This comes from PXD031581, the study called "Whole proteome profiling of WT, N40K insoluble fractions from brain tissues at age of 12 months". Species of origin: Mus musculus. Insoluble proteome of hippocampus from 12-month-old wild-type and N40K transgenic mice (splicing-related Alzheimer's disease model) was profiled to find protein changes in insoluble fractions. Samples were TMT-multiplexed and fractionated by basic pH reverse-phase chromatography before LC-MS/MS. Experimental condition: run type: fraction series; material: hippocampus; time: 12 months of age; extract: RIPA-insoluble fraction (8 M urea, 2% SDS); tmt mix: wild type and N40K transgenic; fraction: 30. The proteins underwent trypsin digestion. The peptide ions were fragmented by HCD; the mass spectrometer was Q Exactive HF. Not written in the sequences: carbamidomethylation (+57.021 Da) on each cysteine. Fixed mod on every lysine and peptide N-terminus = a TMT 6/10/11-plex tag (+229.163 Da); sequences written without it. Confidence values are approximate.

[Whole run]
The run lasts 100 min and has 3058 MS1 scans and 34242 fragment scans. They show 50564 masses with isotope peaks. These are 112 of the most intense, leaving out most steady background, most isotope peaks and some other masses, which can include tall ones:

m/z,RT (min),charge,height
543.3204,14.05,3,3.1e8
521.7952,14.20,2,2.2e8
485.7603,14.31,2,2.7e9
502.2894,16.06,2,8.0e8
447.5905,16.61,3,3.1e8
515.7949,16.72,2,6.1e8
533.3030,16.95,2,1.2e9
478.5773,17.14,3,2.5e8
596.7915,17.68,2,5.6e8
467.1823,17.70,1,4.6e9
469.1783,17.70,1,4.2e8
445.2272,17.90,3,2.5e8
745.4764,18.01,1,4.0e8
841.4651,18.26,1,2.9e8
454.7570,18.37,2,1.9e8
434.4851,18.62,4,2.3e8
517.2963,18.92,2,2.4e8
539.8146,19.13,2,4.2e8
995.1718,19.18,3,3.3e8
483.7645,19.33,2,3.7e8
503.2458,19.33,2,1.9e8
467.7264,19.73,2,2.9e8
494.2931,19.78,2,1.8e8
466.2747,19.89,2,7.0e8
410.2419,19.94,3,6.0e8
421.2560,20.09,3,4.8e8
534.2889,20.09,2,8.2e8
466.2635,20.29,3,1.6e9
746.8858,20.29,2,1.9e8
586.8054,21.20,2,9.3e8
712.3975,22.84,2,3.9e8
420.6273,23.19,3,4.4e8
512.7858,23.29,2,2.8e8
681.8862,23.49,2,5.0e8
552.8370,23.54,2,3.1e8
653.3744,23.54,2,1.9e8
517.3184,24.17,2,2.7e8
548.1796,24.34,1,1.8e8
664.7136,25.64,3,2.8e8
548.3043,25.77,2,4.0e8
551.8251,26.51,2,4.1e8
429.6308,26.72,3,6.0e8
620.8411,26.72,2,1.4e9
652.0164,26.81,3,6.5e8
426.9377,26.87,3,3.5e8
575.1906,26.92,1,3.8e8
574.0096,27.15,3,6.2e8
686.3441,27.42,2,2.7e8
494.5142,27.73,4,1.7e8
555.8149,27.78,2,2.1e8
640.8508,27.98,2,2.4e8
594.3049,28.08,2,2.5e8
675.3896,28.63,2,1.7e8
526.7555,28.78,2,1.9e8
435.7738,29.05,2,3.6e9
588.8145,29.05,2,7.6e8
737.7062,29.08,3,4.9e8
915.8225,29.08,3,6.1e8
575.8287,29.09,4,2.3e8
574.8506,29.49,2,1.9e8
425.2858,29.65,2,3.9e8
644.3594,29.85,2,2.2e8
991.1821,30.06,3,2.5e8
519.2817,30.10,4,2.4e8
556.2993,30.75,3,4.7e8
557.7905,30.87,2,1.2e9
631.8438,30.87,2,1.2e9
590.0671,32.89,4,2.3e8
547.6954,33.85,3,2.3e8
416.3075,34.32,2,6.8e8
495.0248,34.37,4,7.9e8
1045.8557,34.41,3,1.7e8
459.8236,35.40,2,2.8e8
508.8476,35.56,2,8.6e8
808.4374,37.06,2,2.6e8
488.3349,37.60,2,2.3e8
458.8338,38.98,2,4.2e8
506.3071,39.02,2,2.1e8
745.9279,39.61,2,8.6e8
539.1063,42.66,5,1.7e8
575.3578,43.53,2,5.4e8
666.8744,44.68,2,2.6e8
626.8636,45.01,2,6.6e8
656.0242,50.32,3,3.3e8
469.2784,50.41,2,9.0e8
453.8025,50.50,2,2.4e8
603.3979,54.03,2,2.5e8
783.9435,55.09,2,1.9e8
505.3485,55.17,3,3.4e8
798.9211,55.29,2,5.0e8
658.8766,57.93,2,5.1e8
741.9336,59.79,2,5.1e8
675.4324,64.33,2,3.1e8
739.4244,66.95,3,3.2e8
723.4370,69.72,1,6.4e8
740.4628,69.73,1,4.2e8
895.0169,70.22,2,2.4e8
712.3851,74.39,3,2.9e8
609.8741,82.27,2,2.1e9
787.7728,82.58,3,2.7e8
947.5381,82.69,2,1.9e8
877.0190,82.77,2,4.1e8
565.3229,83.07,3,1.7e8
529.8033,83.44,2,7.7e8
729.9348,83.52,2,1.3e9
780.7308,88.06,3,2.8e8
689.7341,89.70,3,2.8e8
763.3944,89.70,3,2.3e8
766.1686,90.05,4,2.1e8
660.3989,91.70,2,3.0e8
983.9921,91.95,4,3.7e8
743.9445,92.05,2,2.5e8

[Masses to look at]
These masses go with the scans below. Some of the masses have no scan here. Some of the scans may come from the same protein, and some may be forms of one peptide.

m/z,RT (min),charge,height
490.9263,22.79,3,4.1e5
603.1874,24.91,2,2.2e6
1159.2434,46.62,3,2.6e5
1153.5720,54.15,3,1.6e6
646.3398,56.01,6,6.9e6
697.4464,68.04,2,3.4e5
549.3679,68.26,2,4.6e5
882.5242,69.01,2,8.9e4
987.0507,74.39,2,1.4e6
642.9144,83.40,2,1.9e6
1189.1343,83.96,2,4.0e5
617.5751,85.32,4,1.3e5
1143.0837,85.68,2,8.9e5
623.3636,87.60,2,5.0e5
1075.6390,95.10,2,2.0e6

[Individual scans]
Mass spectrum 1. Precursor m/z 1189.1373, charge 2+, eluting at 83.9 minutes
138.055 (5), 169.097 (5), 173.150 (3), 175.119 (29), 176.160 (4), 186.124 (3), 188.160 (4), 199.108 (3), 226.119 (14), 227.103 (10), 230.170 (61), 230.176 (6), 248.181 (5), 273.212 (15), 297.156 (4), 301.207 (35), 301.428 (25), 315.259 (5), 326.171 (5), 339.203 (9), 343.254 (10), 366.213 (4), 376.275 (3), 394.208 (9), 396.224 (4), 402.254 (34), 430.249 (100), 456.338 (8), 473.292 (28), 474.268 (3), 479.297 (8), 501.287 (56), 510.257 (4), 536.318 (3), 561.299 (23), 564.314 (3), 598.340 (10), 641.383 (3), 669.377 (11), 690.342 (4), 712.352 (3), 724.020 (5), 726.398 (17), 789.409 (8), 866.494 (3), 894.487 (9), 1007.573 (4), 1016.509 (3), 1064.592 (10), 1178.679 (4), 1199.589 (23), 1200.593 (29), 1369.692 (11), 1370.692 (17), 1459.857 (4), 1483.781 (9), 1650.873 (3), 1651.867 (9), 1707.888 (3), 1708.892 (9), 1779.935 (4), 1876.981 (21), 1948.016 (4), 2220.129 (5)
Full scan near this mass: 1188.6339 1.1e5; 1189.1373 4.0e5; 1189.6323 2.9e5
Fragment matches:
175.119 → y1+ +R
474.268 → y4+ +GLE
561.299 → y5+ +S
690.342 → y6+ +E
789.409 → y7+ +V
1199.589 → y11+
1369.692 → y13+ +GL
1650.873 → y16+ +PAL
1707.888 → y17+ +G
301.207 → b1+ +A
430.249 → b2+ +E
501.287 → b3+ +A
598.340 → b4+ +P
669.377 → b5+ +A
726.398 → b6+ +G
894.487 → b8+ +PA
1007.573 → b9+ +L
1064.592 → b10+ +G
273.212 → a1+
402.254 → a2+
473.292 → a3+
641.383 → a5+
866.494 → a8+
169.097 → int. AP
199.108 → int. PE-CO
226.119 → int. PAG
227.103 → int. PE
297.156 → int. APAG
326.171 → int. PEV
339.203 → int. GPAL
394.208 → int. PAGPA
510.257 → int. PSPEV
230.170 → intact tag
1200.593 → y11+ isotope
1370.692 → y13+ isotope
1651.867 → y16+ isotope
1708.892 → y17+ isotope
Peptide call: AEAPAGPALGLPSPEVESGLER via the M+1 peak [99%]
Protein: Nuclear cap-binding protein subunit 3 (Ncbp3, Q8BZR9)

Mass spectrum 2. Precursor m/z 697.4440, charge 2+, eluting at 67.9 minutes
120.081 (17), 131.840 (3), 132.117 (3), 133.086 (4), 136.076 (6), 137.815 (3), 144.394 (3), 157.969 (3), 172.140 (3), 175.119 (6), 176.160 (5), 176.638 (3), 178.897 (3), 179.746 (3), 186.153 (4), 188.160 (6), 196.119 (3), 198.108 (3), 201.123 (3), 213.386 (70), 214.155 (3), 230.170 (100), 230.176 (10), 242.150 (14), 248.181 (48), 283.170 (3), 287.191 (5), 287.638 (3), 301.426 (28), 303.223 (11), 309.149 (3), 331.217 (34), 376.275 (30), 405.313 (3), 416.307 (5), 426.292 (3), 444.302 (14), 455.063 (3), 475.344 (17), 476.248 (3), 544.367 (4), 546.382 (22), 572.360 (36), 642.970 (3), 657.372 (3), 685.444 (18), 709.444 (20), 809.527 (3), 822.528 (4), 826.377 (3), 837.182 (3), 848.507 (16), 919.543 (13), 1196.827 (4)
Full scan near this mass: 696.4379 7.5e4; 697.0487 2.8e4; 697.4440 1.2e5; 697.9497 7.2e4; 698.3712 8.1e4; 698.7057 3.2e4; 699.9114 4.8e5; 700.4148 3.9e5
Fragment matches:
376.275 → y1+ +K
475.344 → y2+ +V
546.382 → y3+ +A
709.444 → y4+ +Y
822.528 → y5+ +L
331.217 → b1+ +T
444.302 → b2+ +I
572.360 → b3+ +Q
685.444 → b4+ +L
848.507 → b5+ +Y
919.543 → b6+ +A
426.292 → b2-H2O+
303.223 → a1+
416.307 → a2+
544.367 → a3+
476.248 → int. QLYA
136.076 → immonium Y
230.170 → intact tag
Peptide call: TIQLYAVK [99%]
Protein: Conserved oligomeric Golgi complex subunit 5 (Cog5, Q8C0L8)

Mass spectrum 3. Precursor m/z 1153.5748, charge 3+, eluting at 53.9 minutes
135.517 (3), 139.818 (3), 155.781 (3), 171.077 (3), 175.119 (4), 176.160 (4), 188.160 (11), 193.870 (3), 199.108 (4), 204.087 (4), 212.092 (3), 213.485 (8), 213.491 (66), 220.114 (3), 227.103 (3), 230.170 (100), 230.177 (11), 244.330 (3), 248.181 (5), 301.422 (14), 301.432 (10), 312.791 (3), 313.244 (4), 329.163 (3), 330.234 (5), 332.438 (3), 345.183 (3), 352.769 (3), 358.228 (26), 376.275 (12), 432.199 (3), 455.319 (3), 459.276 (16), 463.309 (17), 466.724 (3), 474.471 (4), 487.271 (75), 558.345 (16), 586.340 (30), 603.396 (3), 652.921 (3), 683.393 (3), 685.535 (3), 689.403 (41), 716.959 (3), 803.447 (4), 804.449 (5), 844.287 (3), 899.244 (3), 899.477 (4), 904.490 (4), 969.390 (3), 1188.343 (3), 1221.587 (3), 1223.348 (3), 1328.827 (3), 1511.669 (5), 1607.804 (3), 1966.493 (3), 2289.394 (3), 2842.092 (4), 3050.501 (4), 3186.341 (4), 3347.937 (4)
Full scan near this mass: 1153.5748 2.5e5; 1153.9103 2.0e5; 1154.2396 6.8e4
Fragment matches:
376.275 → y1+ +K
463.309 → y2+ +S
689.403 → y4+ +PE
803.447 → y5+ +N
904.490 → y6+ +T
1607.804 → y12+
358.228 → b1+ +Q
487.271 → b2+ +E
586.340 → b3+ +V
683.393 → b4+ +P
330.234 → a1+
459.276 → a2+
558.345 → a3+
199.108 → int. PE-CO
227.103 → int. PE
455.319 → int. KP
230.170 → intact tag
804.449 → y5+ isotope
Peptide call: QEVPMCTDSESKPEVSQYTNPESK via the M+1 peak [90%]
Protein: Constitutive coactivator of peroxisome proliferator-activated receptor gamma (Fam120b, Q6RI63)

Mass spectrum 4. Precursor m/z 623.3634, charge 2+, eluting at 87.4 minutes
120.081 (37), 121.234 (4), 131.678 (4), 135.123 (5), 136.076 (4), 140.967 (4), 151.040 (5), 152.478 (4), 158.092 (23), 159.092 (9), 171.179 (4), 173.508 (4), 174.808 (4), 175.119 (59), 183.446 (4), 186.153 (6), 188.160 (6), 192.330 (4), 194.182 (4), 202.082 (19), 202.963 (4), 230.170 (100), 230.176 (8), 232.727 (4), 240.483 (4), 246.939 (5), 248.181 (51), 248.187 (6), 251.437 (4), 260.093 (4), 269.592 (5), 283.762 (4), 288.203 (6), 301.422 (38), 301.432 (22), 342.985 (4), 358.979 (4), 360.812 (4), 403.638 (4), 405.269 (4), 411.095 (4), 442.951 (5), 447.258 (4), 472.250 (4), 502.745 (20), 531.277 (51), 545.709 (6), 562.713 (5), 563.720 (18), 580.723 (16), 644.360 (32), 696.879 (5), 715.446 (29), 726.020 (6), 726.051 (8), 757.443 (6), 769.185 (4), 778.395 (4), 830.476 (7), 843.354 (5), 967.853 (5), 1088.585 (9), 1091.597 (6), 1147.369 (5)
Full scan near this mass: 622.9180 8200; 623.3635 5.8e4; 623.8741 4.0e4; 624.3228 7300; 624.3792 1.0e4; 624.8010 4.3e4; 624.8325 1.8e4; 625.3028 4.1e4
Fragment matches:
175.119 → y1+ +R
288.203 → y2+ +L
715.446 → y6+
830.476 → y7+ +D
531.277 → b2+ +WD
644.360 → b3+ +L
757.443 → b4+ +I
158.092 → y1-NH3+
472.250 → y4-NH3+
159.092 → immonium W
230.170 → intact tag
Peptide call: WDLISNLR [98%]
Protein: Membrane-bound glycerophospholipid O-acyltransferase 2 (Mboat2, Q8R3I2)

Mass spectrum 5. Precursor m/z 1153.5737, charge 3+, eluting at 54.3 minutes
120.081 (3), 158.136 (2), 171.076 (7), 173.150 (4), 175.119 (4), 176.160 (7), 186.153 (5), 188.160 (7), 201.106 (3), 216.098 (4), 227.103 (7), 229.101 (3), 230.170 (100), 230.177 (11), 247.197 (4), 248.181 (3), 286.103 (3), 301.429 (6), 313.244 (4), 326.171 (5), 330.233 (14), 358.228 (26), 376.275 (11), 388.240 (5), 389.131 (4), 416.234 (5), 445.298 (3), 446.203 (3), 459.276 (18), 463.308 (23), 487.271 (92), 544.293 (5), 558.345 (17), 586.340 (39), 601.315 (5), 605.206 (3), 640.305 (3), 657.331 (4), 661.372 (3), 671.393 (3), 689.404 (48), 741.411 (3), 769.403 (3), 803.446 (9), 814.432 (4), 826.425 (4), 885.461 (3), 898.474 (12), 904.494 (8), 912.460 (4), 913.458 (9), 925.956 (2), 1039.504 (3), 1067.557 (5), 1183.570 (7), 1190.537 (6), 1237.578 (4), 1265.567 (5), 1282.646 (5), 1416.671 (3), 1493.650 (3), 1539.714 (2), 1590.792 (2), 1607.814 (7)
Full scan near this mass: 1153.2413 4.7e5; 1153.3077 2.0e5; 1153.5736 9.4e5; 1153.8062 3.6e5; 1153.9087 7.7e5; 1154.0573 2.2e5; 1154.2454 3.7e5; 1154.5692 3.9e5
Fragment matches:
376.275 → y1+ +K
463.308 → y2+ +S
689.404 → y4+ +PE
803.446 → y5+ +N
904.494 → y6+ +T
1067.557 → y7+ +Y
1282.646 → y9+ +SQ
1607.814 → y12+ +PEV
358.228 → b1+ +Q
487.271 → b2+ +E
586.340 → b3+ +V
814.432 → b5+ +PM
1190.537 → b8+ +CTD
1493.650 → b11+ +SES
925.956 → b12++ +K
445.298 → y2-H2O+
671.393 → y4-H2O+
1590.792 → y12-NH3+
330.233 → a1+
459.276 → a2+
558.345 → a3+
201.106 → int. PM-CO
216.098 → int. SQ
227.103 → int. PE
229.101 → int. PM
326.171 → int. EVP
389.131 → int. PMC
605.206 → int. PMCTD
661.372 → int. SESK
230.170 → intact tag
Peptide call: QEVPMCTDSESKPEVSQYTNPESK via the M+1 peak [99%]
Protein: Constitutive coactivator of peroxisome proliferator-activated receptor gamma (Fam120b, Q6RI63)

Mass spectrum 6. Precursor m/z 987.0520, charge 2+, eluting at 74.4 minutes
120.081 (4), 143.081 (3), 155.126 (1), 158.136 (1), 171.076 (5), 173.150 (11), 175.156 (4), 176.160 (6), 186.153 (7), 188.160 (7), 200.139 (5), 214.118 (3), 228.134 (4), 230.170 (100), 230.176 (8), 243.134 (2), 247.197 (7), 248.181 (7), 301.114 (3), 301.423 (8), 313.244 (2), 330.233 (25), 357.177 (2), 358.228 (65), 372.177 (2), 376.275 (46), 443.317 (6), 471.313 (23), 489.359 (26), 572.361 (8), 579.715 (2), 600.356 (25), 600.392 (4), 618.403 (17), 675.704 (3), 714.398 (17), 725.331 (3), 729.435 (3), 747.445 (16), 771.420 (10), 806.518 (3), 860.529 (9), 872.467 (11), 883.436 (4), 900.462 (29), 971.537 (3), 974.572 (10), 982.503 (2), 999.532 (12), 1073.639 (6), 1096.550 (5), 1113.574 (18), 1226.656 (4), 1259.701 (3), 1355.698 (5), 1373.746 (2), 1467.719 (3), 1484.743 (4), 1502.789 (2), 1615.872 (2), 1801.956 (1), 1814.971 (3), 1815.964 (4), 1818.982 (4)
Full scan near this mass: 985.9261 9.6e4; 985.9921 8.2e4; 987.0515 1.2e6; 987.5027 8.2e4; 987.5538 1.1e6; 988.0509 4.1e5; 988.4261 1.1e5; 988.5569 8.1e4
Fragment matches:
376.275 → y1+ +K
489.359 → y2+ +L
618.403 → y3+ +E
747.445 → y4+ +E
860.529 → y5+ +I
974.572 → y6+ +N
1073.639 → y7+ +V
1259.701 → y9+ +GE
1373.746 → y10+ +N
1502.789 → y11+ +E
1615.872 → y12+ +L
358.228 → b1+ +Q
471.313 → b2+ +L
600.356 → b3+ +E
714.398 → b4+ +N
771.420 → b5+ +G
900.462 → b6+ +E
999.532 → b7+ +V
1113.574 → b8+ +N
1226.656 → b9+ +I
1355.698 → b10+ +E
1484.743 → b11+ +E
600.392 → y3-H2O+
729.435 → y4-H2O+
883.436 → b6-NH3+
982.503 → b7-NH3+
1096.550 → b8-NH3+
1467.719 → b11-NH3+
330.233 → a1+
443.317 → a2+
572.361 → a3+
872.467 → a6+
971.537 → a7+
200.139 → int. NI-CO
214.118 → int. VN
228.134 → int. NI
243.134 → int. LE
301.114 → int. ENG
357.177 → int. LEN
372.177 → int. IEE
230.170 → intact tag
Peptide call: QLENGEVNIEELK [99%]
Protein: Dual specificity calcium/calmodulin-dependent 3',5'-cyclic nucleotide phosphodiesterase 1B (Pde1b, Q01065)

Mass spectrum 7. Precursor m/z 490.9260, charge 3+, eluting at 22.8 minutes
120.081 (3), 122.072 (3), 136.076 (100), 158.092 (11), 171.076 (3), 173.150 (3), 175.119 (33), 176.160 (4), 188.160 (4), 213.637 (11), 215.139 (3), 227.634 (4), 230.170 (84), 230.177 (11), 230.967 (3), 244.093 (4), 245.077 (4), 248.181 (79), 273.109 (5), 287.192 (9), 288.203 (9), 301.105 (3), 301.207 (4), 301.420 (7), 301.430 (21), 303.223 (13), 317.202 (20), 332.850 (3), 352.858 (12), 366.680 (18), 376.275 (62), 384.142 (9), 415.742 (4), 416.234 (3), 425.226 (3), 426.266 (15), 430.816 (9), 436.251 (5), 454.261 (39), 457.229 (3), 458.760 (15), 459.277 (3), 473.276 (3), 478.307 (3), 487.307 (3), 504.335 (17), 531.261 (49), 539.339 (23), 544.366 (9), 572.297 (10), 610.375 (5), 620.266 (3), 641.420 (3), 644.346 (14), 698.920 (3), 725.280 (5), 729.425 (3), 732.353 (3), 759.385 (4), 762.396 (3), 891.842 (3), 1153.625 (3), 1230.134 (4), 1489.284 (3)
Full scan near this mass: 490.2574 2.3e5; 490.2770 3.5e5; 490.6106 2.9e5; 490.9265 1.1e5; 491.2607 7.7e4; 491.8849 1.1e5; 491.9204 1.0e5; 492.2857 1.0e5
Fragment matches:
376.275 → y1+ +K
539.339 → y2+ +Y
610.375 → y3+ +A
317.202 → b1+ +S
454.261 → b2+ +H
227.634 → b2++
732.353 → b4+ +YD
366.680 → b4++
436.251 → b2-H2O+
426.266 → a2+
136.076 → immonium Y
230.170 → intact tag
Peptide call: SHYDEAYK [99%]
Protein: Amyloid protein-binding protein 2 (Appbp2, Q9DAX9)

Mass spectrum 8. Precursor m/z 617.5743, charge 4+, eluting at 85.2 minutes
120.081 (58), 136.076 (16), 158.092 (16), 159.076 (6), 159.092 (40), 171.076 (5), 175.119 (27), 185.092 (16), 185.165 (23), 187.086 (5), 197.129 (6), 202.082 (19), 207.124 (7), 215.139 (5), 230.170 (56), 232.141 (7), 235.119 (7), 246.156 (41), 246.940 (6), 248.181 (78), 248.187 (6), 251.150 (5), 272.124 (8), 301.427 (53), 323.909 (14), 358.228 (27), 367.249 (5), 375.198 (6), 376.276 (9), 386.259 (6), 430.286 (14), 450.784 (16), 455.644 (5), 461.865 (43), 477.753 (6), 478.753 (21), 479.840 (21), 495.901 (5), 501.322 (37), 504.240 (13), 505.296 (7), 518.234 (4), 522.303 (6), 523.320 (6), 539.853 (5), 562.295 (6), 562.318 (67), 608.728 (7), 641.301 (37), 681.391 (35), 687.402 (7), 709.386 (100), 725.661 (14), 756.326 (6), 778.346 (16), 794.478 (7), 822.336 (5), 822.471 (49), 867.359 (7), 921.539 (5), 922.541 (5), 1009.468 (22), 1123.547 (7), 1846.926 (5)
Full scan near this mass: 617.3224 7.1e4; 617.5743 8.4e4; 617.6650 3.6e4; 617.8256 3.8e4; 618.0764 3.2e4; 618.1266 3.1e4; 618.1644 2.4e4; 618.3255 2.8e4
Fragment matches:
175.119 → y1+ +R
246.156 → y2+ +A
375.198 → y3+ +E
504.240 → y4+ +E
641.301 → y5+ +H
756.326 → y6+ +D
358.228 → b1+ +Q
505.296 → b2+ +F
562.318 → b3+ +G
709.386 → b4+ +F
822.471 → b5+ +I
921.539 → b6+ +V
158.092 → y1-NH3+
1009.468 → y9-CH4SO+
681.391 → a4+
794.478 → a5+
120.081 → immonium F
230.170 → intact tag
922.541 → b6+ isotope
Peptide call: QFGFIVLTTSAGIM(ox)DHEEAR [90%]
Protein: Small ribosomal subunit protein uS8 (Rps15a, P62245)

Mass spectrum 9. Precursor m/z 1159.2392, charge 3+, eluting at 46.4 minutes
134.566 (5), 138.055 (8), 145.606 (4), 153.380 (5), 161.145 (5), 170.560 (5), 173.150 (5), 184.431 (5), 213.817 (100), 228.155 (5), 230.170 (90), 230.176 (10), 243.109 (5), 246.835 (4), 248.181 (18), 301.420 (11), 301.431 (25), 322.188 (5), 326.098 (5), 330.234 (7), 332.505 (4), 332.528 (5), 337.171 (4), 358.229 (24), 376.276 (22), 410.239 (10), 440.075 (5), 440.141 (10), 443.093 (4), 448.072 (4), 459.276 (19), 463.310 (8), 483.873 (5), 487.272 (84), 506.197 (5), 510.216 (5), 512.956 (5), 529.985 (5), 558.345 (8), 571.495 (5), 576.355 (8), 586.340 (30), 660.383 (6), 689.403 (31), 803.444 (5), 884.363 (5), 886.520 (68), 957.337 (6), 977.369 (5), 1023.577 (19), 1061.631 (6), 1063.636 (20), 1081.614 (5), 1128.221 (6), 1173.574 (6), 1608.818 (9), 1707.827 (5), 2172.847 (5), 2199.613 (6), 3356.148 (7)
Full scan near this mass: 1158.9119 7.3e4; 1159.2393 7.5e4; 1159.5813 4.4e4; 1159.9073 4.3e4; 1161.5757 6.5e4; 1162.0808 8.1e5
Fragment matches:
376.276 → y1+ +K
463.310 → y2+ +S
689.403 → y4+ +PE
803.444 → y5+ +N
358.229 → b1+ +Q
487.272 → b2+ +E
586.340 → b3+ +V
330.234 → a1+
459.276 → a2+
558.345 → a3+
230.170 → intact tag
Peptide call: QEVPM(ox)CTDSESKPEVSQYTNPESK via the M+2 peak [45%]; or QEVPM(ox)CTDSESKPEVSQ(deam)YTNPESK via the M+1 peak [25%]; or QEVP(ox)MCTDSESKPEVSQYTNPESK via the M+2 peak [10%]; or QEVPMCTDSESKP(ox)EVSQYTNPESK via the M+2 peak [5%]
Protein: Constitutive coactivator of peroxisome proliferator-activated receptor gamma (Fam120b, Q6RI63)

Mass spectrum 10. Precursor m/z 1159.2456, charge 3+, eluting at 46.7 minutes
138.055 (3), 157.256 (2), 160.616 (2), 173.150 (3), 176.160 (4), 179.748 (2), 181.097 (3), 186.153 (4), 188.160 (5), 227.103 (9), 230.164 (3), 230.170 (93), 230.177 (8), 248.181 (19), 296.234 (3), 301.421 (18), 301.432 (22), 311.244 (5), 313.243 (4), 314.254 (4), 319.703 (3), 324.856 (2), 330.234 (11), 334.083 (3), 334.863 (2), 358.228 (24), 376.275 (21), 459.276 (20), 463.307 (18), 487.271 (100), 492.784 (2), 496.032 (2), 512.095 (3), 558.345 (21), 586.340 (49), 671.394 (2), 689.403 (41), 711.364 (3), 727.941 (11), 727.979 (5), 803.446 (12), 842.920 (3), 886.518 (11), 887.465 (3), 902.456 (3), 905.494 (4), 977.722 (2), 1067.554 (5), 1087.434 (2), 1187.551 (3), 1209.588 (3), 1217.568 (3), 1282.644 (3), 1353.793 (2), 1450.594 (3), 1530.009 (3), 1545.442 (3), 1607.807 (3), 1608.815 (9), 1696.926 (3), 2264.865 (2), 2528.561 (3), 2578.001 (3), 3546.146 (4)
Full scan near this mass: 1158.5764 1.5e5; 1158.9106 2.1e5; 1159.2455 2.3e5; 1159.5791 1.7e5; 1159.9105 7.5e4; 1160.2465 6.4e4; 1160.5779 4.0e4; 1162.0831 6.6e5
Fragment matches:
376.275 → y1+ +K
463.307 → y2+ +S
689.403 → y4+ +PE
803.446 → y5+ +N
1067.554 → y7+ +YT
1282.644 → y9+ +SQ
1607.807 → y12+ +PEV
358.228 → b1+ +Q
487.271 → b2+ +E
586.340 → b3+ +V
671.394 → y4-H2O+
887.465 → y6-NH3+
330.234 → a1+
459.276 → a2+
558.345 → a3+
227.103 → int. PE
230.170 → intact tag
1608.815 → y12+ isotope
Peptide call: QEVPM(ox)CTDSESKPEVSQYTNPESK via the M+2 peak [70%]; or QEVP(ox)MCTDSESKPEVSQYTNPESK via the M+2 peak [15%]
Too few site-determining ions to place the modification firmly.
Protein: Constitutive coactivator of peroxisome proliferator-activated receptor gamma (Fam120b, Q6RI63)

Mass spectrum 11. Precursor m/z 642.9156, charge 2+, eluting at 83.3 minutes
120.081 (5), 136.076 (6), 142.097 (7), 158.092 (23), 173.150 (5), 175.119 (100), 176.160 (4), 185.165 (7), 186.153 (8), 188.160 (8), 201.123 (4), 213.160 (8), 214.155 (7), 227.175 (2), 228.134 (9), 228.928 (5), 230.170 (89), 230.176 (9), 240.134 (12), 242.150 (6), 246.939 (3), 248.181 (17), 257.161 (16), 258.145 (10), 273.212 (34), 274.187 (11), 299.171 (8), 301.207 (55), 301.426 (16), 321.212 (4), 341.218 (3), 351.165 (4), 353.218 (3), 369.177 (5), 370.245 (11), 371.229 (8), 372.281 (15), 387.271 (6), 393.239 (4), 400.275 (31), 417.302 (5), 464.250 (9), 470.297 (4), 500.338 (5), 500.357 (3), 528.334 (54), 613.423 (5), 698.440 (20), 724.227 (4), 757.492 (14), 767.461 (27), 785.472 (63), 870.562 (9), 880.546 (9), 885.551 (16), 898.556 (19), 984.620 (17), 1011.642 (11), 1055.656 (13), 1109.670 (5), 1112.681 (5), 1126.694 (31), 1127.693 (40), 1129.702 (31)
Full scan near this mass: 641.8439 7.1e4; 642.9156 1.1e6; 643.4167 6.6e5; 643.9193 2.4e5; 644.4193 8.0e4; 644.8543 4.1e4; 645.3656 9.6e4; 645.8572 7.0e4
Fragment matches:
175.119 → y1+ +R
274.187 → y2+ +V
387.271 → y3+ +L
500.357 → y4+ +L
757.492 → y7+ +LGS
885.551 → y8+ +Q
984.620 → y9+ +V
301.207 → b1+ +A
400.275 → b2+ +V
528.334 → b3+ +Q
698.440 → b5+ +LG
785.472 → b6+ +S
898.556 → b7+ +L
1011.642 → b8+ +L
158.092 → y1-NH3+
257.161 → y2-NH3+
370.245 → y3-NH3+
767.461 → b6-H2O+
880.546 → b7-H2O+
273.212 → a1+
372.281 → a2+
500.338 → a3+
870.562 → a7+
185.165 → int. LV-CO
201.123 → int. SL
213.160 → int. LV
214.155 → int. QL-CO
227.175 → int. LL
228.134 → int. VQ
240.134 → int. LGS-H2O
242.150 → int. QL
258.145 → int. LGS
299.171 → int. QLG
341.218 → int. VQL
371.229 → int. LGSL
230.170 → intact tag
Peptide call: AVQLGSLLVR [99%]
Protein: Constitutive coactivator of peroxisome proliferator-activated receptor gamma (Fam120b, Q6RI63)

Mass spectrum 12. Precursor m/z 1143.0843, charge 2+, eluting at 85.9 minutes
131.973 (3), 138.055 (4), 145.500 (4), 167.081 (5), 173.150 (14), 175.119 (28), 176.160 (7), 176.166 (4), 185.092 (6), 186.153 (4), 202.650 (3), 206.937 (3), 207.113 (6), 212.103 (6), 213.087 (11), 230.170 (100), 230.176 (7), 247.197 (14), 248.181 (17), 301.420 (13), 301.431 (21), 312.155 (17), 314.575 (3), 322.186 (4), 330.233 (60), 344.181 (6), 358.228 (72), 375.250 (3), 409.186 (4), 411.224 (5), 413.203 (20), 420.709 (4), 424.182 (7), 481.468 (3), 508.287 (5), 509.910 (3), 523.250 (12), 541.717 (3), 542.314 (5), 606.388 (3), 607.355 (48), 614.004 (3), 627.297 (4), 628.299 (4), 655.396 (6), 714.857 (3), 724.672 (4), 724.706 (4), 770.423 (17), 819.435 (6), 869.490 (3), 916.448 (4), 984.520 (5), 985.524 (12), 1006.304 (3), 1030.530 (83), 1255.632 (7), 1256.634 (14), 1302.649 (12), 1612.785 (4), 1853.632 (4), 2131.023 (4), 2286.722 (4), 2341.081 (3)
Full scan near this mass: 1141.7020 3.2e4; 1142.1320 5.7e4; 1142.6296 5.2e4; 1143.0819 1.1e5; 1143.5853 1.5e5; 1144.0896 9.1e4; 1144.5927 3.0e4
Fragment matches:
175.119 → y1+ +R
322.186 → y2+ +F
508.287 → y4+ +VS
607.355 → y5+ +V
819.435 → y7+ +PD
1030.530 → y9+ +PN
358.228 → b1+ +Q
542.314 → b3+ +PS
655.396 → b4+ +L
770.423 → b5+ +D
869.490 → b6+ +V
984.520 → b7+ +D
1255.632 → b10+ +VGD
916.448 → y8-NH3+
330.233 → a1+
167.081 → int. PS-H2O
185.092 → int. PS
212.103 → int. PN
213.087 → int. DP
312.155 → int. PDV
411.224 → int. PDVV
413.203 → int. PSLD
424.182 → int. DPNP
523.250 → int. PNPDV
627.297 → int. PSLDVD
230.170 → intact tag
Peptide call: QPSLDVDVGDPNPDVVSFR [99%]
Protein: Dual specificity calcium/calmodulin-dependent 3',5'-cyclic nucleotide phosphodiesterase 1B (Pde1b, Q01065)

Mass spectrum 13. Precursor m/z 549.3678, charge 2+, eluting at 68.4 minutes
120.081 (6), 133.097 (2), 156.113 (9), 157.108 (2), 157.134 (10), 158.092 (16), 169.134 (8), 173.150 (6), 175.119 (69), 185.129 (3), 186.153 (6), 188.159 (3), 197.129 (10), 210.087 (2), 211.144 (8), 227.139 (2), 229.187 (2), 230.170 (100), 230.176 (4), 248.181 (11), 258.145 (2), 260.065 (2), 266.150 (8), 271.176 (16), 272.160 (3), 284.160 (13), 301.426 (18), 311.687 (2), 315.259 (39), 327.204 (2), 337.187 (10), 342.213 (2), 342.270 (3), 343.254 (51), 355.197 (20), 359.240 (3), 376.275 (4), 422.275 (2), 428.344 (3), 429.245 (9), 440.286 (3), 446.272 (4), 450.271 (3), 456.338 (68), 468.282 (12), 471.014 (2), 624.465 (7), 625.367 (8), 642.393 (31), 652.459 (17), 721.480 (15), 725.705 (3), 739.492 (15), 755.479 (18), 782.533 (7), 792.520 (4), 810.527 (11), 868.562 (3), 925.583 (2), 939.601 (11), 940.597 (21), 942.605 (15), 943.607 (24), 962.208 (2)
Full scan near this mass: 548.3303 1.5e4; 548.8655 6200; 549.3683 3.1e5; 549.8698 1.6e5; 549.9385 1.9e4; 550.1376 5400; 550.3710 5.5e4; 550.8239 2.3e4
Fragment matches:
175.119 → y1+ +R
359.240 → y3+ +AI
446.272 → y4+ +S
642.393 → y6+ +PV
755.479 → y7+ +L
343.254 → b1+ +I
456.338 → b2+ +L
652.459 → b4+ +PV
739.492 → b5+ +S
810.527 → b6+ +A
157.108 → y1-H2O+
158.092 → y1-NH3+
271.176 → y2-NH3+
342.213 → y3-NH3+
429.245 → y4-NH3+
625.367 → y6-NH3+
721.480 → b5-H2O+
792.520 → b6-H2O+
315.259 → a1+
428.344 → a2+
624.465 → a4+
782.533 → a6+
157.134 → int. AI-CO
169.134 → int. PV-CO
185.129 → int. AI
197.129 → int. PV
211.144 → int. LP
258.145 → int. VSA
266.150 → int. PVS-H2O
272.160 → int. SAI
284.160 → int. PVS
355.197 → int. PVSA
468.282 → int. PVSAI
230.170 → intact tag
Peptide call: ILPVSAIR [99%]
Protein: 1-phosphatidylinositol 4,5-bisphosphate phosphodiesterase beta-3 (Plcb3, P51432)

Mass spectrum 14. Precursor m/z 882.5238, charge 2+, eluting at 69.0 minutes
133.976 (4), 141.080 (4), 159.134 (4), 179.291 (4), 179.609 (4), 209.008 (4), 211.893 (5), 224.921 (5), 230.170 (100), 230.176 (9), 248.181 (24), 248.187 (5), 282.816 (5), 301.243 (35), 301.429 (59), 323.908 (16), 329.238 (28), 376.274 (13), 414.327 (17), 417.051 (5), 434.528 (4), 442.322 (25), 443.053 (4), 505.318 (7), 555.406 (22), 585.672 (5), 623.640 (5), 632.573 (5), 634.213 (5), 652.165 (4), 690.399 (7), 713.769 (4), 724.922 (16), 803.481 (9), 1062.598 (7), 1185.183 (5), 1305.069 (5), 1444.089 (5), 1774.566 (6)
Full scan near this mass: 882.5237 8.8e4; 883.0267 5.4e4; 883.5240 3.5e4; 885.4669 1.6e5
Fragment matches:
376.274 → y1+ +K
505.318 → y2+ +E
690.399 → y4+ +NA
803.481 → y5+ +L
1062.598 → y8+ +SAT
329.238 → b1+ +V
442.322 → b2+ +I
555.406 → b3+ +L
301.243 → a1+
414.327 → a2+
230.170 → intact tag
Peptide call: VILM(ox)SATLNAEK [99%]
Protein: ATP-dependent DNA/RNA helicase DHX36 (Dhx36, Q8VHK9)

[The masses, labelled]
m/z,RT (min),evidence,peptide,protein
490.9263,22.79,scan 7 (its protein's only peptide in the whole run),SHYDEAYK,Appbp2 (rests on one peptide)
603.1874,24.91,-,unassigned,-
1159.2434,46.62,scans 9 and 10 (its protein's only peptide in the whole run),QEVPM(ox)CTDSESKPEVSQYTNPESK via the M+2 peak (site uncertain),Fam120b (rests on one peptide)
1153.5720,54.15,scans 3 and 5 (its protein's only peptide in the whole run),QEVPMCTDSESKPEVSQYTNPESK via the M+1 peak,Fam120b (rests on one peptide)
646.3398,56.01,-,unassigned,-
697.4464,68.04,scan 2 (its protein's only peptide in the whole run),TIQLYAVK,Cog5 (rests on one peptide)
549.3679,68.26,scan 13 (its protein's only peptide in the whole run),ILPVSAIR,Plcb3 (rests on one peptide)
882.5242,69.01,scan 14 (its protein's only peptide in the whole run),VILM(ox)SATLNAEK,Dhx36 (rests on one peptide)
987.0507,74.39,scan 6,QLENGEVNIEELK,Pde1b
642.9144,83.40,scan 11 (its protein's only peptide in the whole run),AVQLGSLLVR,Fam120b (rests on one peptide)
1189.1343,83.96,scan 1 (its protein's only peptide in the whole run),AEAPAGPALGLPSPEVESGLER via the M+1 peak,Ncbp3 (rests on one peptide)
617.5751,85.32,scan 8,QFGFIVLTTSAGIM(ox)DHEEAR,Rps15a
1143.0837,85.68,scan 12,QPSLDVDVGDPNPDVVSFR,Pde1b
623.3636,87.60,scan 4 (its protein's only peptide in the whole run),WDLISNLR,Mboat2 (rests on one peptide)
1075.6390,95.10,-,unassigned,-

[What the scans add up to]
- Scans 3, 5, 9, 10 and 11: 2 peptides of Constitutive coactivator of peroxisome proliferator-activated receptor gamma (Fam120b, Q6RI63). These scans cover residues 385-408 and 647-656 of its 786 residues.
- Scans 6 and 12: 2 peptides of Dual specificity calcium/calmodulin-dependent 3',5'-cyclic nucleotide phosphodiesterase 1B (Pde1b, Q01065). These scans cover residues 44-56 and 463-481 of its 535 residues.